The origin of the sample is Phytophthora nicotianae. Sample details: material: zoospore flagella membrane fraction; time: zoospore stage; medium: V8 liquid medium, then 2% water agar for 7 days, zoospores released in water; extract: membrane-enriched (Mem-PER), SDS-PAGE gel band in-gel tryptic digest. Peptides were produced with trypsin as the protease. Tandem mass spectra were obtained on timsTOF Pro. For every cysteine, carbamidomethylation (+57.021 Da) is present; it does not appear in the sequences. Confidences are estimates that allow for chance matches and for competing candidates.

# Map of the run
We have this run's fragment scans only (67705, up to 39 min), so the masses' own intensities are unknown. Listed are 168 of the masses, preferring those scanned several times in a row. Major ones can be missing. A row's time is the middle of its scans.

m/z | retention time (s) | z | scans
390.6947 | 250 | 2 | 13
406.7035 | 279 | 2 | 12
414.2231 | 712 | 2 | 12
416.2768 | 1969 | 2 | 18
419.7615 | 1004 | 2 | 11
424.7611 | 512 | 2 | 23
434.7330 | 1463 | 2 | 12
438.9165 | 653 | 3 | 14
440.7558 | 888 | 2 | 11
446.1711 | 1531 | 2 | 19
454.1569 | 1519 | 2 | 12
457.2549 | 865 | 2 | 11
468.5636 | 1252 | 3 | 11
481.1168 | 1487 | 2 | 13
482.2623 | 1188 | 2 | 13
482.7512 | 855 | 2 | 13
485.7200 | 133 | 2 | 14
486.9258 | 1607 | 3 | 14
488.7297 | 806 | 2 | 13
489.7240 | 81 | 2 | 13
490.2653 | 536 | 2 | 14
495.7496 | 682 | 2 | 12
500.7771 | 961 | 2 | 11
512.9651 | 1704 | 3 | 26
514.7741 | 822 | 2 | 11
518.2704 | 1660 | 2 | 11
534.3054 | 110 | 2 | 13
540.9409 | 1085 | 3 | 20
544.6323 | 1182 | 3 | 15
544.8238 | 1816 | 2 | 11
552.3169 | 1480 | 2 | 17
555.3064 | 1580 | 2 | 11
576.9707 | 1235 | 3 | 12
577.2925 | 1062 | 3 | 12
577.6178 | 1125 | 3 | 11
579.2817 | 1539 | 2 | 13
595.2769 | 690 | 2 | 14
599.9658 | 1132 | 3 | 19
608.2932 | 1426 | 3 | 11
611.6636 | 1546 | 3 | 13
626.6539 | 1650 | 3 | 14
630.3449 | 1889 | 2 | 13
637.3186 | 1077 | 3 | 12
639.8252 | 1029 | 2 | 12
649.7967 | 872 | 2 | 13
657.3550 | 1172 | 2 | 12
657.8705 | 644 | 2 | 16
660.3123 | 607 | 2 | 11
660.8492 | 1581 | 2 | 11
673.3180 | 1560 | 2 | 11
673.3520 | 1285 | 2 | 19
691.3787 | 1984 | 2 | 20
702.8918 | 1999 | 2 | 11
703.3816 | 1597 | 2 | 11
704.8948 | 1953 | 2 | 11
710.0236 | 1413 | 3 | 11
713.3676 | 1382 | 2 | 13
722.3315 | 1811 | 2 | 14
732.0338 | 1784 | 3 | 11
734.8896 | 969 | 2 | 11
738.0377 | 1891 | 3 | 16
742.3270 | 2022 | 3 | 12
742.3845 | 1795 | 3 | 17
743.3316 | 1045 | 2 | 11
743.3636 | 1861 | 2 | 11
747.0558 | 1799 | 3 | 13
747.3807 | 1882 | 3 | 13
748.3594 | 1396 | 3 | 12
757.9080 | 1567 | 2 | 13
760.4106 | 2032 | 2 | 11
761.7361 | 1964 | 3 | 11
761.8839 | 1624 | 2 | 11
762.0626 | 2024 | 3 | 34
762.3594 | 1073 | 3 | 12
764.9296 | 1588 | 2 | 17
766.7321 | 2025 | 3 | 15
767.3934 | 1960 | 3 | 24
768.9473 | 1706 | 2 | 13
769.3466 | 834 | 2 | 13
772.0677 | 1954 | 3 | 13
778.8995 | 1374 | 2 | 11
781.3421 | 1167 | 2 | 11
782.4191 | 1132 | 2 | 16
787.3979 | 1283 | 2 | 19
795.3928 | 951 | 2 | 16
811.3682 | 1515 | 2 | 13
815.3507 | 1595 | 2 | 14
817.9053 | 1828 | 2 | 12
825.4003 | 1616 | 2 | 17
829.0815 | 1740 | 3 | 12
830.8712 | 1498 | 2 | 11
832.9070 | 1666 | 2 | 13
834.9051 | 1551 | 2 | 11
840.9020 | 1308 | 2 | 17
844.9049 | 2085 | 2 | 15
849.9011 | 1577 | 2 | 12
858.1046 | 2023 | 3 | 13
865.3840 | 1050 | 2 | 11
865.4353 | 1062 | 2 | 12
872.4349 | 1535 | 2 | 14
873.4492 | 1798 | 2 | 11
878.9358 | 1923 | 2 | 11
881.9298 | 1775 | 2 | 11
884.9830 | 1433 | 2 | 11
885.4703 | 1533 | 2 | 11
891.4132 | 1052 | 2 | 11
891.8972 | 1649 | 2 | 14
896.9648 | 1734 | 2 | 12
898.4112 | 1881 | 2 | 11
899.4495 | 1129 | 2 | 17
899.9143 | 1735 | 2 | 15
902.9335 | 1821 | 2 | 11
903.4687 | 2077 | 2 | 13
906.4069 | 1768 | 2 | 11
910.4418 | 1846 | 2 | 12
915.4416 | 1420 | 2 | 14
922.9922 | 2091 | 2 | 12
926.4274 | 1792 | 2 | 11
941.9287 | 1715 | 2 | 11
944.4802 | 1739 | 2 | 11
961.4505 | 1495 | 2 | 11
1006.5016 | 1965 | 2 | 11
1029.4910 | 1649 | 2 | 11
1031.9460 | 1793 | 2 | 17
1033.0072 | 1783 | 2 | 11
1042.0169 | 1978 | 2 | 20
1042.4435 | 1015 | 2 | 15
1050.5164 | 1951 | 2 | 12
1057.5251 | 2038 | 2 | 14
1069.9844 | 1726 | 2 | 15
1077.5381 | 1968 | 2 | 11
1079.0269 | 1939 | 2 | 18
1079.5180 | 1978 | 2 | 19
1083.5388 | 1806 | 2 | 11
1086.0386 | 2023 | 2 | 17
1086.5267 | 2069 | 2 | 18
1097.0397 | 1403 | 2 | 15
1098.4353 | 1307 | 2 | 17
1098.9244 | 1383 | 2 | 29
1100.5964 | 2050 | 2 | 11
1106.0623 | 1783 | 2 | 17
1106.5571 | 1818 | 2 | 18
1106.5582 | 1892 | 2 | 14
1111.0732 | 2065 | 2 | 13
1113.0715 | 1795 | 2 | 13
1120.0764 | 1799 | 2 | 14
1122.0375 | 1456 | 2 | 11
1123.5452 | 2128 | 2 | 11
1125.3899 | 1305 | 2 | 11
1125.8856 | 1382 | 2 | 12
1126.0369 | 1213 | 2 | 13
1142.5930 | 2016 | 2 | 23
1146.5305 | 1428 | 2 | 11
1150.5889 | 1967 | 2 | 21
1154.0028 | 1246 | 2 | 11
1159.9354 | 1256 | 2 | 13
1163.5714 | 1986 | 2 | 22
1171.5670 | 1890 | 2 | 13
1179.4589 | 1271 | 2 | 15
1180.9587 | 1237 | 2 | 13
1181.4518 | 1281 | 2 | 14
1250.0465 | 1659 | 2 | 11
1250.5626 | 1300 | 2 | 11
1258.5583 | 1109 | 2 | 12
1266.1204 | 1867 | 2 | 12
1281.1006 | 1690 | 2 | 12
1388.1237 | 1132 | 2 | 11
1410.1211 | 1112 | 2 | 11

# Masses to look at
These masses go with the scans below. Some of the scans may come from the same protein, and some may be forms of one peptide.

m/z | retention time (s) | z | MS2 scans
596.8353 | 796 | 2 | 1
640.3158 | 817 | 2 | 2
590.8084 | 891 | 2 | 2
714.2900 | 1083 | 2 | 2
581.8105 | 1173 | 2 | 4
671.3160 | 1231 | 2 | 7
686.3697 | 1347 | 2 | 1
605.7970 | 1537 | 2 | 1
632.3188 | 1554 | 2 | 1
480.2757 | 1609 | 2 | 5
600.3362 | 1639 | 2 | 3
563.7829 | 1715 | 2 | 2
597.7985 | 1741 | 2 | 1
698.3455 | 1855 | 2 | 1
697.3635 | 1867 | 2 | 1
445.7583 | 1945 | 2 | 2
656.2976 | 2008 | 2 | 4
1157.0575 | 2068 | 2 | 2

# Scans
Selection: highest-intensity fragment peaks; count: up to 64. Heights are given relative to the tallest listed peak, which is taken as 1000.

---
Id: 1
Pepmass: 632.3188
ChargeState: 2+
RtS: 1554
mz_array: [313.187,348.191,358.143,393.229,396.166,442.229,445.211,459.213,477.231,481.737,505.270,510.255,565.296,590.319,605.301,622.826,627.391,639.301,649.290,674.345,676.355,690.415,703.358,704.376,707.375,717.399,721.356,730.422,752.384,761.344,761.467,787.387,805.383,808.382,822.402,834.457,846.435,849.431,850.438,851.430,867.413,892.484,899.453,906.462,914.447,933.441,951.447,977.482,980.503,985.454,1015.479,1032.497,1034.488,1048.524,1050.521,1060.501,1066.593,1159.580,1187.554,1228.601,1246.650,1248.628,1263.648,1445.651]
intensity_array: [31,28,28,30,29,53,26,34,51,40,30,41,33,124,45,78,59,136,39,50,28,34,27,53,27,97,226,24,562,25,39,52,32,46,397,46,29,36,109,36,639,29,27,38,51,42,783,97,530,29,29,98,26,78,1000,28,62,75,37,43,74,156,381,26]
Potential peptides:
* NVVETMLESNK (prob. 99%)
What each peak is:
- 348.19: y3
- 477.23: y4
- 590.32: y5
- 721.36: y6
- 822.40: y7
- 951.45: y8
- 1050.52: y9
- 313.19: b3
- 442.23: b4
- 459.21: y4-H2O
- 805.38: y7-NH3
- 933.44: y8-H2O
- 1032.50: y9-H2O
- 985.45: b9-H2O

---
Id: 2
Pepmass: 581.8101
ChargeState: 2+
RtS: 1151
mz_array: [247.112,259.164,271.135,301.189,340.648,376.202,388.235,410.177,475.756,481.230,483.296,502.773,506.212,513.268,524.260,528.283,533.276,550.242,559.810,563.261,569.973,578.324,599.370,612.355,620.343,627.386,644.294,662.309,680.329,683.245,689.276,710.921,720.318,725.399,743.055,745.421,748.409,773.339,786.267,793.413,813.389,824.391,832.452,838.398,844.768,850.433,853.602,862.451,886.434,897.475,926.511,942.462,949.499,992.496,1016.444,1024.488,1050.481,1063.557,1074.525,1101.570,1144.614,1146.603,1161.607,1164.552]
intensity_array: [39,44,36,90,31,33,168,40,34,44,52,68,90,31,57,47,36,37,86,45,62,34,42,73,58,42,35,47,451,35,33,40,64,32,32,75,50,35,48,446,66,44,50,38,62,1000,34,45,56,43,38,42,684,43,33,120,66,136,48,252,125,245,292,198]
Potential peptides:
* VNVGIEYSPGK (prob. 99%)
What each peak is:
- 301.19: y3
- 680.33: y6
- 793.41: y7
- 850.43: y8
- 949.50: y9
- 1063.56: y10
- 483.30: b5
- 533.28: y5-H2O
- 942.46: b9-NH3

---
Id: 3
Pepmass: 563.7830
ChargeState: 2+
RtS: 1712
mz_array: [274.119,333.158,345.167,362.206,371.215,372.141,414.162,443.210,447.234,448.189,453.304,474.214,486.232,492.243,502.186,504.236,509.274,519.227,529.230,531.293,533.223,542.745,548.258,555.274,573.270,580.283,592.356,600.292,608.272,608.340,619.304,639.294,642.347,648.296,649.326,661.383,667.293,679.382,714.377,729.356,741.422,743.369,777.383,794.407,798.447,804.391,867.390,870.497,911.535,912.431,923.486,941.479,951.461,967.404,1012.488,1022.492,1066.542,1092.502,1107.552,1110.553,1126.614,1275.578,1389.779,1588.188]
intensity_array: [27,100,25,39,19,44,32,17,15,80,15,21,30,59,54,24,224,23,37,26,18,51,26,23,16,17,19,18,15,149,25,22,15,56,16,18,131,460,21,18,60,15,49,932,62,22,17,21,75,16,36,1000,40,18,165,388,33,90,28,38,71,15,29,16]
Potential peptides:
* NAFDAVFNTK (prob. 99%)
What each peak is:
- 362.21: y3
- 509.27: y4
- 608.34: y5
- 679.38: y6
- 794.41: y7
- 941.48: y8
- 333.16: b3
- 448.19: b4
- 519.23: b5
- 492.24: y4-NH3
- 777.38: y7-NH3
- 600.29: b6-H2O
- 555.27: p-NH3²⁺

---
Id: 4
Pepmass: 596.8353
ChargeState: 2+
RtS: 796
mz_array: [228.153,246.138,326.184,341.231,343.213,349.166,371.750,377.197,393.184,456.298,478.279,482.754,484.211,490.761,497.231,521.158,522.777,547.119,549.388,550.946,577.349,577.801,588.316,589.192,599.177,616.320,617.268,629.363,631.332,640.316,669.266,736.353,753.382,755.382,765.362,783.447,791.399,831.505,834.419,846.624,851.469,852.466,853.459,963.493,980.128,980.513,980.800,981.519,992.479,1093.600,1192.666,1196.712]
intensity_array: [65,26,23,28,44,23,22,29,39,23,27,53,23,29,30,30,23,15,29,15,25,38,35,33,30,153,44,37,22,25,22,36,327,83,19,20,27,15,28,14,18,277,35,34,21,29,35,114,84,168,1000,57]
Potential peptides:
* VLQVHCLPAR (prob. 99%)
What each peak is:
- 343.21: y3
- 456.30: y4
- 616.32: y5
- 753.38: y6
- 377.20: y6²⁺
- 852.47: y7
- 980.51: y8
- 490.76: y8²⁺
- 1093.60: y9
- 577.35: b5
- 326.18: y3-NH3
- 736.35: y6-NH3
- 963.49: y8-NH3
- 588.32: p-NH3²⁺
- 1192.67: p
- 478.28: LQVH internal

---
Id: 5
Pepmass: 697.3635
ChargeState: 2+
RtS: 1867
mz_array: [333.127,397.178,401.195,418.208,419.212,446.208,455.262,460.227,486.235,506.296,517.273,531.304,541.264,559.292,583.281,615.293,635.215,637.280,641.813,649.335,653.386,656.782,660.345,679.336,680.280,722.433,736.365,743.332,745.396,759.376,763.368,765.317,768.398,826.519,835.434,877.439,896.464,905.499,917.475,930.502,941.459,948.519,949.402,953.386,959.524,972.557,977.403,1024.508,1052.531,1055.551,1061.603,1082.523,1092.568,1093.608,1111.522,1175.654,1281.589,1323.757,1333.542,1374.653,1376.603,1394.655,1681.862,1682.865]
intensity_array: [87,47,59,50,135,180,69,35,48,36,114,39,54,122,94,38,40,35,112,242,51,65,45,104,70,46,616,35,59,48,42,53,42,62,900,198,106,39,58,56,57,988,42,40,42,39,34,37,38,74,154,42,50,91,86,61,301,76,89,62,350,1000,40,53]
Potential peptides:
* SMNILVSSTWGAK (prob. 99%)
What each peak is:
- 649.34: y6
- 736.37: y7
- 835.43: y8
- 948.52: y9
- 1061.60: y10
- 531.30: y10²⁺
- 1175.65: y11
- 333.13: b3
- 446.21: b4
- 559.29: b5
- 745.40: b7
- 930.50: y9-H2O

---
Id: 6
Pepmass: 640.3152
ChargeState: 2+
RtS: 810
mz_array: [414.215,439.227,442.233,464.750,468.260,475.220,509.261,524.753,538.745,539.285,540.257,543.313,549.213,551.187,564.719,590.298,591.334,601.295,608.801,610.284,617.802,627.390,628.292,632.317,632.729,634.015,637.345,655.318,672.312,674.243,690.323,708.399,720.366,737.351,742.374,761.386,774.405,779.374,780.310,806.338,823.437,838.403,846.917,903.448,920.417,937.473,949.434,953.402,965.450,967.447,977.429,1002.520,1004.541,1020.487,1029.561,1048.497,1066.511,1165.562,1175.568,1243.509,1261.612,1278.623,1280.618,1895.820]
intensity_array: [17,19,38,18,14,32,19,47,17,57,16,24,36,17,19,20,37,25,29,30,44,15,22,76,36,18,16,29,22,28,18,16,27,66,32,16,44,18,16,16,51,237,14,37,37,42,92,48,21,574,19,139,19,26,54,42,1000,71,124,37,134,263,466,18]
Relative to scan 1, this peptide measures about 15.99 Da heavier. The peaks in common include that scan's b4. Shifted by that mass: that scan's y6 to 737.35, y7 to 838.40, y8 to 967.45, y9 to 1066.51.
Potential peptides:
* NVVETM(+15.99)LESNK (prob. 99%)
What each peak is:
- 737.35: y6
- 838.40: y7
- 967.45: y8
- 1066.51: y9
- 1165.56: y10
- 442.23: b4
- 690.32: b6
- 774.41: y7-CH4SO
- 903.45: y8-CH4SO
- 949.43: y8-H2O
- 475.22: y8-H2O²⁺
- 1002.52: y9-CH4SO
- 1048.50: y9-H2O
- 524.75: y9-H2O²⁺
- 672.31: b6-H2O

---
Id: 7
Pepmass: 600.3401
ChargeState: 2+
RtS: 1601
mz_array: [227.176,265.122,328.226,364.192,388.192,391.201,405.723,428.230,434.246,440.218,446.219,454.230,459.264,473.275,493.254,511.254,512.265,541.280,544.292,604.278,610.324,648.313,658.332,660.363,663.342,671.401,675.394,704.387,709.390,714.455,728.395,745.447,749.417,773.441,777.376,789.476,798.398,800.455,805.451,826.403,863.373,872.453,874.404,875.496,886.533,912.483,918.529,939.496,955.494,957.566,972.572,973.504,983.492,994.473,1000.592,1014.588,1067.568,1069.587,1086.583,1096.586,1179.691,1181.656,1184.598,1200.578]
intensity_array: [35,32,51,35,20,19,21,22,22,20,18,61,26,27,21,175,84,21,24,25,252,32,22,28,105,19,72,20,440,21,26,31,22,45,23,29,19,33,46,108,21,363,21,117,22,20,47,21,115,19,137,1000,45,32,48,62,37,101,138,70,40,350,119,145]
Potential peptides:
* LLTYVVGYGSK (prob. 99%)
What each peak is:
- 454.23: y4
- 511.25: y5
- 610.32: y6
- 709.39: y7
- 872.45: y8
- 973.50: y9
- 1086.58: y10
- 227.18: b2
- 328.23: b3
- 955.49: y9-H2O
- 473.28: b4-H2O

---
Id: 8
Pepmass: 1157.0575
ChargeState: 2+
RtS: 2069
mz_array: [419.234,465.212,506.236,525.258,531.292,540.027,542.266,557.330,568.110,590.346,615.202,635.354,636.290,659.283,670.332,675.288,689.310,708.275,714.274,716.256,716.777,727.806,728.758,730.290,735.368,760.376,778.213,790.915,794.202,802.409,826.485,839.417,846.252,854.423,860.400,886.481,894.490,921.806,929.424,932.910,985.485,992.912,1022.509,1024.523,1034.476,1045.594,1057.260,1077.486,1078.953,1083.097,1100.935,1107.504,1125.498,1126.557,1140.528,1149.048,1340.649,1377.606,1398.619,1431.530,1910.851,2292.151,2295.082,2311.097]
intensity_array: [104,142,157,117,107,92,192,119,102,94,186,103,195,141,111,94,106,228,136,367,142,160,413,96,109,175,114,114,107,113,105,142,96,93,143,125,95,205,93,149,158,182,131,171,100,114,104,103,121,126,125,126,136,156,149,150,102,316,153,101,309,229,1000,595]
Potential peptides:
* TDLASAEATNTLDQFVSDSATR (prob. 60%)
What each peak is:
- 636.29: y6
- 735.37: y7
- 1125.50: y10
- 670.33: y12²⁺
- 860.40: b9
- 1107.50: y10-H2O

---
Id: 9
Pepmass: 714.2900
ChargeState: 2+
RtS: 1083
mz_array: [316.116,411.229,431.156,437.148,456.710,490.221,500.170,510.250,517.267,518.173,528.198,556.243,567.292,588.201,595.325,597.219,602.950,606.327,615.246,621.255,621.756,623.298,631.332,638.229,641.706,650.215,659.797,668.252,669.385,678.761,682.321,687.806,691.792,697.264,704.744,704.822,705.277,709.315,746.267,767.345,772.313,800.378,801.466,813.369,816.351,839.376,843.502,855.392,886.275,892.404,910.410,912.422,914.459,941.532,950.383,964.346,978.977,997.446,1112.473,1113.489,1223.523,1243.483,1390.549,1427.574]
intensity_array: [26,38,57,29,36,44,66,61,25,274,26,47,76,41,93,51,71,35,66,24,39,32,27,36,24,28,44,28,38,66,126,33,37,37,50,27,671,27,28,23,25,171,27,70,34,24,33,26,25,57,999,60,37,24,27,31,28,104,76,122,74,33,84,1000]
Potential peptides:
* ADEDSPMDGSTFR (prob. 99%)
What each peak is:
- 567.29: y5
- 682.32: y6
- 813.37: y7
- 910.41: y8
- 997.45: y9
- 1112.47: y10
- 621.26: y11²⁺
- 678.76: y12²⁺
- 316.12: b3
- 518.17: b5
- 746.27: b7
- 892.40: y8-H2O
- 490.22: y9-H2O²⁺
- 1223.52: y11-H2O
- 500.17: b5-H2O
- 597.22: b6-H2O
- 705.28: p-H2O²⁺
- 1427.57: p

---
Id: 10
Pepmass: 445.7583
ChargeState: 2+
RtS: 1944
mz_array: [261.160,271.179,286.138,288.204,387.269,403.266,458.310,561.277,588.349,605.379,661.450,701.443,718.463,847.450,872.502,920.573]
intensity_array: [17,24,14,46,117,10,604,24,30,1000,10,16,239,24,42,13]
Potential peptides:
* GDLFAVLR (prob. 99%)
What each peak is:
- 288.20: y2
- 387.27: y3
- 458.31: y4
- 605.38: y5
- 718.46: y6
- 286.14: b3
- 271.18: y2-NH3
- 588.35: y5-NH3
- 701.44: y6-NH3
- 261.16: LF internal

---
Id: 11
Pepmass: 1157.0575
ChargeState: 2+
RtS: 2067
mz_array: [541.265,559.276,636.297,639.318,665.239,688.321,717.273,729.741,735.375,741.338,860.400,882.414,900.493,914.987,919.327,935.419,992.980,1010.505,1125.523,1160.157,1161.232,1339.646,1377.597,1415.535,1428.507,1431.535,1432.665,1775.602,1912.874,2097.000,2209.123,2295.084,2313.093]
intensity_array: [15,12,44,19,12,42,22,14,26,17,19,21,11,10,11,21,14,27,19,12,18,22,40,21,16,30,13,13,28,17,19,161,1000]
Potential peptides:
* TDLASAEATNTLDQFVSDSATR (prob. 99%)
What each peak is:
- 636.30: y6
- 735.38: y7
- 882.41: y8
- 1010.51: y9
- 1125.52: y10
- 1339.65: y12
- 1912.87: y18
- 2097.00: y20
- 559.28: b6
- 688.32: b7
- 860.40: b9
- 541.27: b6-H2O
- 741.34: b8-H2O
- 2313.09: p

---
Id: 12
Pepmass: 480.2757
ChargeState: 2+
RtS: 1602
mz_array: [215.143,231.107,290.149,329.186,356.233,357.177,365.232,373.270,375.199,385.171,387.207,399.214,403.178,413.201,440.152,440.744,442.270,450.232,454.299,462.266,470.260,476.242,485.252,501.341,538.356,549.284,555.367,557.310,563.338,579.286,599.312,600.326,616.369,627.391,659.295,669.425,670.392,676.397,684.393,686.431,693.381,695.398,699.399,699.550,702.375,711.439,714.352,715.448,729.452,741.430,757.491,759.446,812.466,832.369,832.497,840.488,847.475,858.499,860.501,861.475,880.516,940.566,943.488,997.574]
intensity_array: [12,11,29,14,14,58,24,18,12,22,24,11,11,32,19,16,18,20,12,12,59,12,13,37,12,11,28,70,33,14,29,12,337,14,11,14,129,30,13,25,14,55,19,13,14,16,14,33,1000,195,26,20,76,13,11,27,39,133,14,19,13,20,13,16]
Potential peptides:
* TEIDQLLK (prob. 65%)
What each peak is:
- 501.34: y4
- 616.37: y5
- 729.45: y6
- 365.23: y6²⁺
- 858.50: y7
- 711.44: y6-H2O
- 840.49: y7-H2O
- 357.18: IDQ internal
- 470.26: IDQL internal

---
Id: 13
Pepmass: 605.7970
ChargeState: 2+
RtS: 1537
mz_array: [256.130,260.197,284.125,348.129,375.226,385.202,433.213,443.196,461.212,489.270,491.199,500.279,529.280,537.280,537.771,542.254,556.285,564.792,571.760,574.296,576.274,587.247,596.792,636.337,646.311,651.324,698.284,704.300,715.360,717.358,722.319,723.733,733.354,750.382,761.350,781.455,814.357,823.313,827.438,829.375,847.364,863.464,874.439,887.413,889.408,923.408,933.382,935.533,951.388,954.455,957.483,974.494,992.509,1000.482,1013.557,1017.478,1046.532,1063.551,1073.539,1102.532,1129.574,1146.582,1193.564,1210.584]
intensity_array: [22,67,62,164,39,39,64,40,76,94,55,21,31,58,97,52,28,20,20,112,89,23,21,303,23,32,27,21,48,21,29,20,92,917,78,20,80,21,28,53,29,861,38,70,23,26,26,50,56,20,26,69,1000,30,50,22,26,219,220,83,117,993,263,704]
Potential peptides:
* M(+15.99)AEINFNDLK (prob. 99%)
What each peak is:
- 260.20: y2
- 375.23: y3
- 489.27: y4
- 636.34: y5
- 750.38: y6
- 863.46: y7
- 992.51: y8
- 1063.55: y9
- 348.13: b3
- 461.21: b4
- 722.32: b6
- 951.39: b8
- 733.35: y6-NH3
- 974.49: y8-H2O
- 1046.53: y9-NH3
- 284.13: b3-CH4SO
- 443.20: b4-H2O
- 704.30: b6-H2O
- 933.38: b8-H2O
- 1000.48: b9-CH4SO
- 433.21: a4
- 596.79: p-H2O²⁺
- 1210.58: p

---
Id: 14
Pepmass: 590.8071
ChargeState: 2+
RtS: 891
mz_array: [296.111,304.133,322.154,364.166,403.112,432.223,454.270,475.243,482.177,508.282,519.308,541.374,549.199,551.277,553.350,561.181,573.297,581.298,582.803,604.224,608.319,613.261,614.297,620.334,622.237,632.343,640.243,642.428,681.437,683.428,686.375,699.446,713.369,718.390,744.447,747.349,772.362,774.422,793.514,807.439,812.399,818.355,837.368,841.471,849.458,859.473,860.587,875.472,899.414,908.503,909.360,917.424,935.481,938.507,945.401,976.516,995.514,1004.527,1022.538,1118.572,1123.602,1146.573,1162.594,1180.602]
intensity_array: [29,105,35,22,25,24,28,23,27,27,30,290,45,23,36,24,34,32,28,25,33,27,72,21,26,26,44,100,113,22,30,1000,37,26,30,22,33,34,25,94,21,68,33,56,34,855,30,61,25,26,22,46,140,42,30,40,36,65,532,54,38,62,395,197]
Potential peptides:
* GTYCGTPVVVK (prob. 99%)
What each peak is:
- 541.37: y5
- 642.43: y6
- 699.45: y7
- 859.47: y8
- 1022.54: y9
- 1123.60: y10
- 482.18: b4
- 640.24: b6
- 681.44: y7-H2O
- 841.47: y8-H2O
- 1004.53: y9-H2O
- 304.13: b3-H2O
- 622.24: b6-H2O
- 818.36: b8-H2O
- 917.42: b9-H2O

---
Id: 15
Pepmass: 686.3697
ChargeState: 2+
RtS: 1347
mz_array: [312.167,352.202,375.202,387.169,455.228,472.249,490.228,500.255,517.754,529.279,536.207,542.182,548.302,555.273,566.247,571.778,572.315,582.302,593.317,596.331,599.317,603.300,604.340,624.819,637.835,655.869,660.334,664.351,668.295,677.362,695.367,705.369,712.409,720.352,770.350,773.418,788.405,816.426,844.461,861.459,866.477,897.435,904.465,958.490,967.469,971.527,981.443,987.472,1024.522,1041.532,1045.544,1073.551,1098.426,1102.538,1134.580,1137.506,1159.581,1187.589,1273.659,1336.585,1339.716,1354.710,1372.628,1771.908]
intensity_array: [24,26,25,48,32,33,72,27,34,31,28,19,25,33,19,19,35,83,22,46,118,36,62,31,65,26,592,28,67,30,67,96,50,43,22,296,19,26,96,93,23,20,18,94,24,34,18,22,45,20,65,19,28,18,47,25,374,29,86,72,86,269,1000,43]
Potential peptides:
* VLGGSNAIGLDEAR (prob. 99%)
What each peak is:
- 375.20: y3
- 490.23: y4
- 603.30: y5
- 660.33: y6
- 773.42: y7
- 844.46: y8
- 958.49: y9
- 1045.54: y10
- 1102.54: y11
- 1159.58: y12
- 599.32: b7
- 712.41: b8
- 571.78: y12-NH3²⁺
- 695.37: b8-NH3
- 677.36: p-H2O²⁺

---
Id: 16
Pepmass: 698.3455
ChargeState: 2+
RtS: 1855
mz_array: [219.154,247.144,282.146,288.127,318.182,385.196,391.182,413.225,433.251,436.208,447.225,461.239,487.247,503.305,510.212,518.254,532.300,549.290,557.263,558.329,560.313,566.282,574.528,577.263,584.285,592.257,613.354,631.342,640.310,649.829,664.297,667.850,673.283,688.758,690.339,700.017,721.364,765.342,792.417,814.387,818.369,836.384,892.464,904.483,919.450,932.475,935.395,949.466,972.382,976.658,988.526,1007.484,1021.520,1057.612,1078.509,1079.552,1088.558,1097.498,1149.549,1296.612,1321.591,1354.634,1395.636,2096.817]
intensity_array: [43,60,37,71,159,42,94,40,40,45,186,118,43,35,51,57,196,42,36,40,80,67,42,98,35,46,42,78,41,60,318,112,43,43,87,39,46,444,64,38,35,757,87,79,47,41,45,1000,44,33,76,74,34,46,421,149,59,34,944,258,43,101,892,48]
Potential peptides:
* VFAELATSWEDK (prob. 99%)
What each peak is:
- 391.18: y3
- 577.26: y4
- 664.30: y5
- 765.34: y6
- 836.38: y7
- 949.47: y8
- 1078.51: y9
- 1149.55: y10
- 1296.61: y11
- 247.14: b2
- 318.18: b3
- 447.23: b4
- 560.31: b5
- 631.34: b6
- 818.37: y7-H2O
- 461.24: FAEL internal

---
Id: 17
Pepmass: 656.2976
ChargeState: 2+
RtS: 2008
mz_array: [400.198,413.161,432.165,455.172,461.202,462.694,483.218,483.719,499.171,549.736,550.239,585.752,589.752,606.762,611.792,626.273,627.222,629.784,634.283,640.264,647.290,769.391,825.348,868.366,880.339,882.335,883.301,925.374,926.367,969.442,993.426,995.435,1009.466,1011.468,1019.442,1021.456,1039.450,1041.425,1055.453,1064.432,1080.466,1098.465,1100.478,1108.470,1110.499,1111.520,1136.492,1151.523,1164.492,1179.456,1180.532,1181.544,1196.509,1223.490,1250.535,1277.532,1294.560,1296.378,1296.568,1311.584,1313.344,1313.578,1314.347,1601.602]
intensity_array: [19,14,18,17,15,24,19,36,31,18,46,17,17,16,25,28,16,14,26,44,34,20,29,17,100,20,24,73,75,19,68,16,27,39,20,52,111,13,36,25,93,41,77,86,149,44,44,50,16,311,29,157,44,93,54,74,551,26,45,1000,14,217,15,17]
Potential peptides: unidentified

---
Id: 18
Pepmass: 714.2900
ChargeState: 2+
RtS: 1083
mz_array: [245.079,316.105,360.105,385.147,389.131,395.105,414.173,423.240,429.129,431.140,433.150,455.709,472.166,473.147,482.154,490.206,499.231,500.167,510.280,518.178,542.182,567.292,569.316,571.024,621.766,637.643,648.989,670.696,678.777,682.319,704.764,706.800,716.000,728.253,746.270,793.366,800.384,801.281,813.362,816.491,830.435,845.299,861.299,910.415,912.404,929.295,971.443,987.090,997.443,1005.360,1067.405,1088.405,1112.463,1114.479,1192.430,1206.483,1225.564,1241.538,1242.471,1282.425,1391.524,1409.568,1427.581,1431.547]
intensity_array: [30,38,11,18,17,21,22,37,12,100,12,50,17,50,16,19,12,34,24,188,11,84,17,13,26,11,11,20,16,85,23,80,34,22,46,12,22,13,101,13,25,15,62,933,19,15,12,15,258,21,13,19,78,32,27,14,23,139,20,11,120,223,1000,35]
The same precursor as scan 9 and at about the same time. Shared peaks include scan 9's b7, y5, y6, y7, y8, y9, y10 and y12²⁺.
Potential peptides:
* ADEDSPMDGSTFR (prob. 99%)
What each peak is:
- 423.24: y3
- 510.28: y4
- 567.29: y5
- 682.32: y6
- 813.36: y7
- 910.42: y8
- 455.71: y8²⁺
- 997.44: y9
- 499.23: y9²⁺
- 1112.46: y10
- 1241.54: y11
- 678.78: y12²⁺
- 431.14: b4
- 518.18: b5
- 746.27: b7
- 861.30: b8
- 1005.36: b10
- 500.17: b5-H2O
- 728.25: b7-H2O
- 1088.41: b11-H2O
- 1427.58: p
- 245.08: DE internal
- 360.11: DED internal

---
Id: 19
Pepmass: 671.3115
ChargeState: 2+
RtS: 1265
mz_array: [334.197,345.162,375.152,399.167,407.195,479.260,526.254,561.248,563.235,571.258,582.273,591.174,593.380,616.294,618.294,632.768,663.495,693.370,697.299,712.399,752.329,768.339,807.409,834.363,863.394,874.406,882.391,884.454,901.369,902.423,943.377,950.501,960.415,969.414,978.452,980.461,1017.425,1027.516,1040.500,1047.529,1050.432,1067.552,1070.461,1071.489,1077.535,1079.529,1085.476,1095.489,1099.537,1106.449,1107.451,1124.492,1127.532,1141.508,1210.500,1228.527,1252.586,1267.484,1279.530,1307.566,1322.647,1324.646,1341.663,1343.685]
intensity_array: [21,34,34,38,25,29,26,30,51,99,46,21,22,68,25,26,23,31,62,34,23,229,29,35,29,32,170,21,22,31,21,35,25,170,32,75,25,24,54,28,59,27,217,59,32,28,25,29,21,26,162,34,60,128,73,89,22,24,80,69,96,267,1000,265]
Potential peptides:
* LSATSNADEMFR (prob. 99%)
What each peak is:
- 582.27: y4
- 697.30: y5
- 768.34: y6
- 882.39: y7
- 969.41: y8
- 1070.46: y9
- 1141.51: y10
- 571.26: y10²⁺
- 1228.53: y11

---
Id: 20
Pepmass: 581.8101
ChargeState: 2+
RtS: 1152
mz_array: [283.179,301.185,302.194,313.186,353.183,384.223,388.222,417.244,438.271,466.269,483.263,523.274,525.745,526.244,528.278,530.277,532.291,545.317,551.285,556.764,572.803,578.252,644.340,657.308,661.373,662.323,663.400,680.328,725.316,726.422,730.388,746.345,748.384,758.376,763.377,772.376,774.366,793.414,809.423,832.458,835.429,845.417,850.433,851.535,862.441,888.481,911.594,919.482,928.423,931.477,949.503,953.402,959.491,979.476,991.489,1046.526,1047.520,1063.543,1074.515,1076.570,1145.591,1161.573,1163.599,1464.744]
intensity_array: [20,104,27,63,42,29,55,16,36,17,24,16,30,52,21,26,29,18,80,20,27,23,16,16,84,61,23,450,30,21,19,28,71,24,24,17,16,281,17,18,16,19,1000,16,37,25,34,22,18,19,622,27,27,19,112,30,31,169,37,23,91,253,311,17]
The same precursor as scan 2 and at about the same time. Shared peaks include scan 2's y3, y6, y7, y8, y9 and y10.
Potential peptides:
* VNVGIEYSPGK (prob. 99%)
What each peak is:
- 301.19: y3
- 388.22: y4
- 551.29: y5
- 680.33: y6
- 793.41: y7
- 850.43: y8
- 949.50: y9
- 1063.54: y10
- 313.19: b3
- 862.44: b8
- 959.49: b9
- 283.18: y3-H2O
- 662.32: y6-H2O
- 931.48: y9-H2O
- 1046.53: y10-NH3
- 523.27: y10-H2O²⁺
- 353.18: b4-NH3
- 466.27: b5-NH3
- 758.38: b7-NH3
- 845.42: b8-NH3
- 572.80: p-H2O²⁺
- 384.22: NVGI internal
- 1047.52: y10-NH3 M+1

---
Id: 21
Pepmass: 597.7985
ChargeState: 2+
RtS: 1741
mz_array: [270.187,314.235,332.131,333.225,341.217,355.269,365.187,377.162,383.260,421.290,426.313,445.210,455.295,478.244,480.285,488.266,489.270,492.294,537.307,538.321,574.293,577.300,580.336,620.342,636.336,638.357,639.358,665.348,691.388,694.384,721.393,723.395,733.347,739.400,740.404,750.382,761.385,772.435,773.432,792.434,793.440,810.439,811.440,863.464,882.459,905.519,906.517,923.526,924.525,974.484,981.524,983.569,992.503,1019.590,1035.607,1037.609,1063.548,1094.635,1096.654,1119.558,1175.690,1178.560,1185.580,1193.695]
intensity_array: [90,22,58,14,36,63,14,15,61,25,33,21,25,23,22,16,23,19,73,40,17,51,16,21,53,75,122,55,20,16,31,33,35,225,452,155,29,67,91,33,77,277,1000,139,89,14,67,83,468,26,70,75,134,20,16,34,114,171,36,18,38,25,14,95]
Compared with scan 13, this peptide measures about 16.00 Da lighter. The peaks in common include scan 13's y4, y5, y6, y7, y8 and y9. Moved by the same mass: scan 13's b3 to 332.13, b4 to 445.21.
Potential peptides:
* MAEINFNDLK (prob. 90%)
What each peak is:
- 489.27: y4
- 636.34: y5
- 750.38: y6
- 863.46: y7
- 992.50: y8
- 1063.55: y9
- 332.13: b3
- 445.21: b4
- 733.35: y6-NH3
- 974.48: y8-H2O
Looks chimeric with: VGLIATTGFVSK (2+, m/z 596.85): y4 480.29, y5 537.31, y6 638.36, y7 739.40, y8 810.44, y9 923.53

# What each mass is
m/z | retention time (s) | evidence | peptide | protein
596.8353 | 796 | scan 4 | VLQVHCLPAR | Dynein heavy chain, cytoplasmic (W2K9T5)
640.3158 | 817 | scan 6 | NVVETM(+15.99)LESNK | Serine/threonine-protein kinase drkB (W2H680)
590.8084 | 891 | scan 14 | GTYCGTPVVVK | Serine/threonine-protein kinase drkB (W2H680)
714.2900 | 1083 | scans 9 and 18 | ADEDSPMDGSTFR | Dynein heavy chain, cytoplasmic (W2K9T5)
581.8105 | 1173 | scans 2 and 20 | VNVGIEYSPGK | Dynein heavy chain, cytoplasmic (W2K9T5)
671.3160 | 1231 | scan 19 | LSATSNADEMFR | Dynein heavy chain, cytoplasmic (W2K9T5)
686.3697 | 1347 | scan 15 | VLGGSNAIGLDEAR | Dynein heavy chain, cytoplasmic (W2K9T5)
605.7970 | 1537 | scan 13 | M(+15.99)AEINFNDLK | Serine/threonine-protein kinase drkB (W2H680)
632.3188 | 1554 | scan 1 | NVVETMLESNK | Serine/threonine-protein kinase drkB (W2H680)
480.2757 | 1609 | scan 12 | TEIDQLLK (uncertain) | Dynein heavy chain, cytoplasmic (W2K9T5), if the peptide is right
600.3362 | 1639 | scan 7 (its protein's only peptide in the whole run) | LLTYVVGYGSK | Aquaporin-10 (A0A0W8CPQ5) (rests on one peptide)
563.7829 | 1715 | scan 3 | NAFDAVFNTK | Dynein heavy chain, cytoplasmic (W2K9T5)
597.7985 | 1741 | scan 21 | MAEINFNDLK | Serine/threonine-protein kinase drkB (W2H680)
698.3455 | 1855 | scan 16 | VFAELATSWEDK | Dynein heavy chain, cytoplasmic (W2K9T5)
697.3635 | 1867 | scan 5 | SMNILVSSTWGAK | Serine/threonine-protein kinase drkB (W2H680)
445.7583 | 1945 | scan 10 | GDLFAVLR | Serine/threonine-protein kinase drkB (W2H680)
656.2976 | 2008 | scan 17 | unknown | -
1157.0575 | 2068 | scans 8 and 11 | TDLASAEATNTLDQFVSDSATR | Dynein heavy chain, cytoplasmic (W2K9T5)

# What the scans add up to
- Scans 1, 5, 6, 10, 13, 14 and 21: 5 peptides of Serine/threonine-protein kinase drkB (AM587_10009047, W2H680). These scans cover residues 73-83, 87-96, 112-122, 176-183 and 223-235 of its 400 residues.
- Scans 2, 3, 4, 9, 11, 15, 16, 18, 19 and 20: 8 peptides of Dynein heavy chain, cytoplasmic (L917_18307, W2K9T5). These scans cover residues 45-89, 92-102, 517-530, 591-602, 1113-1122 and 1544-1555 of its 4706 residues. Scans 8 and 12 may belong here too.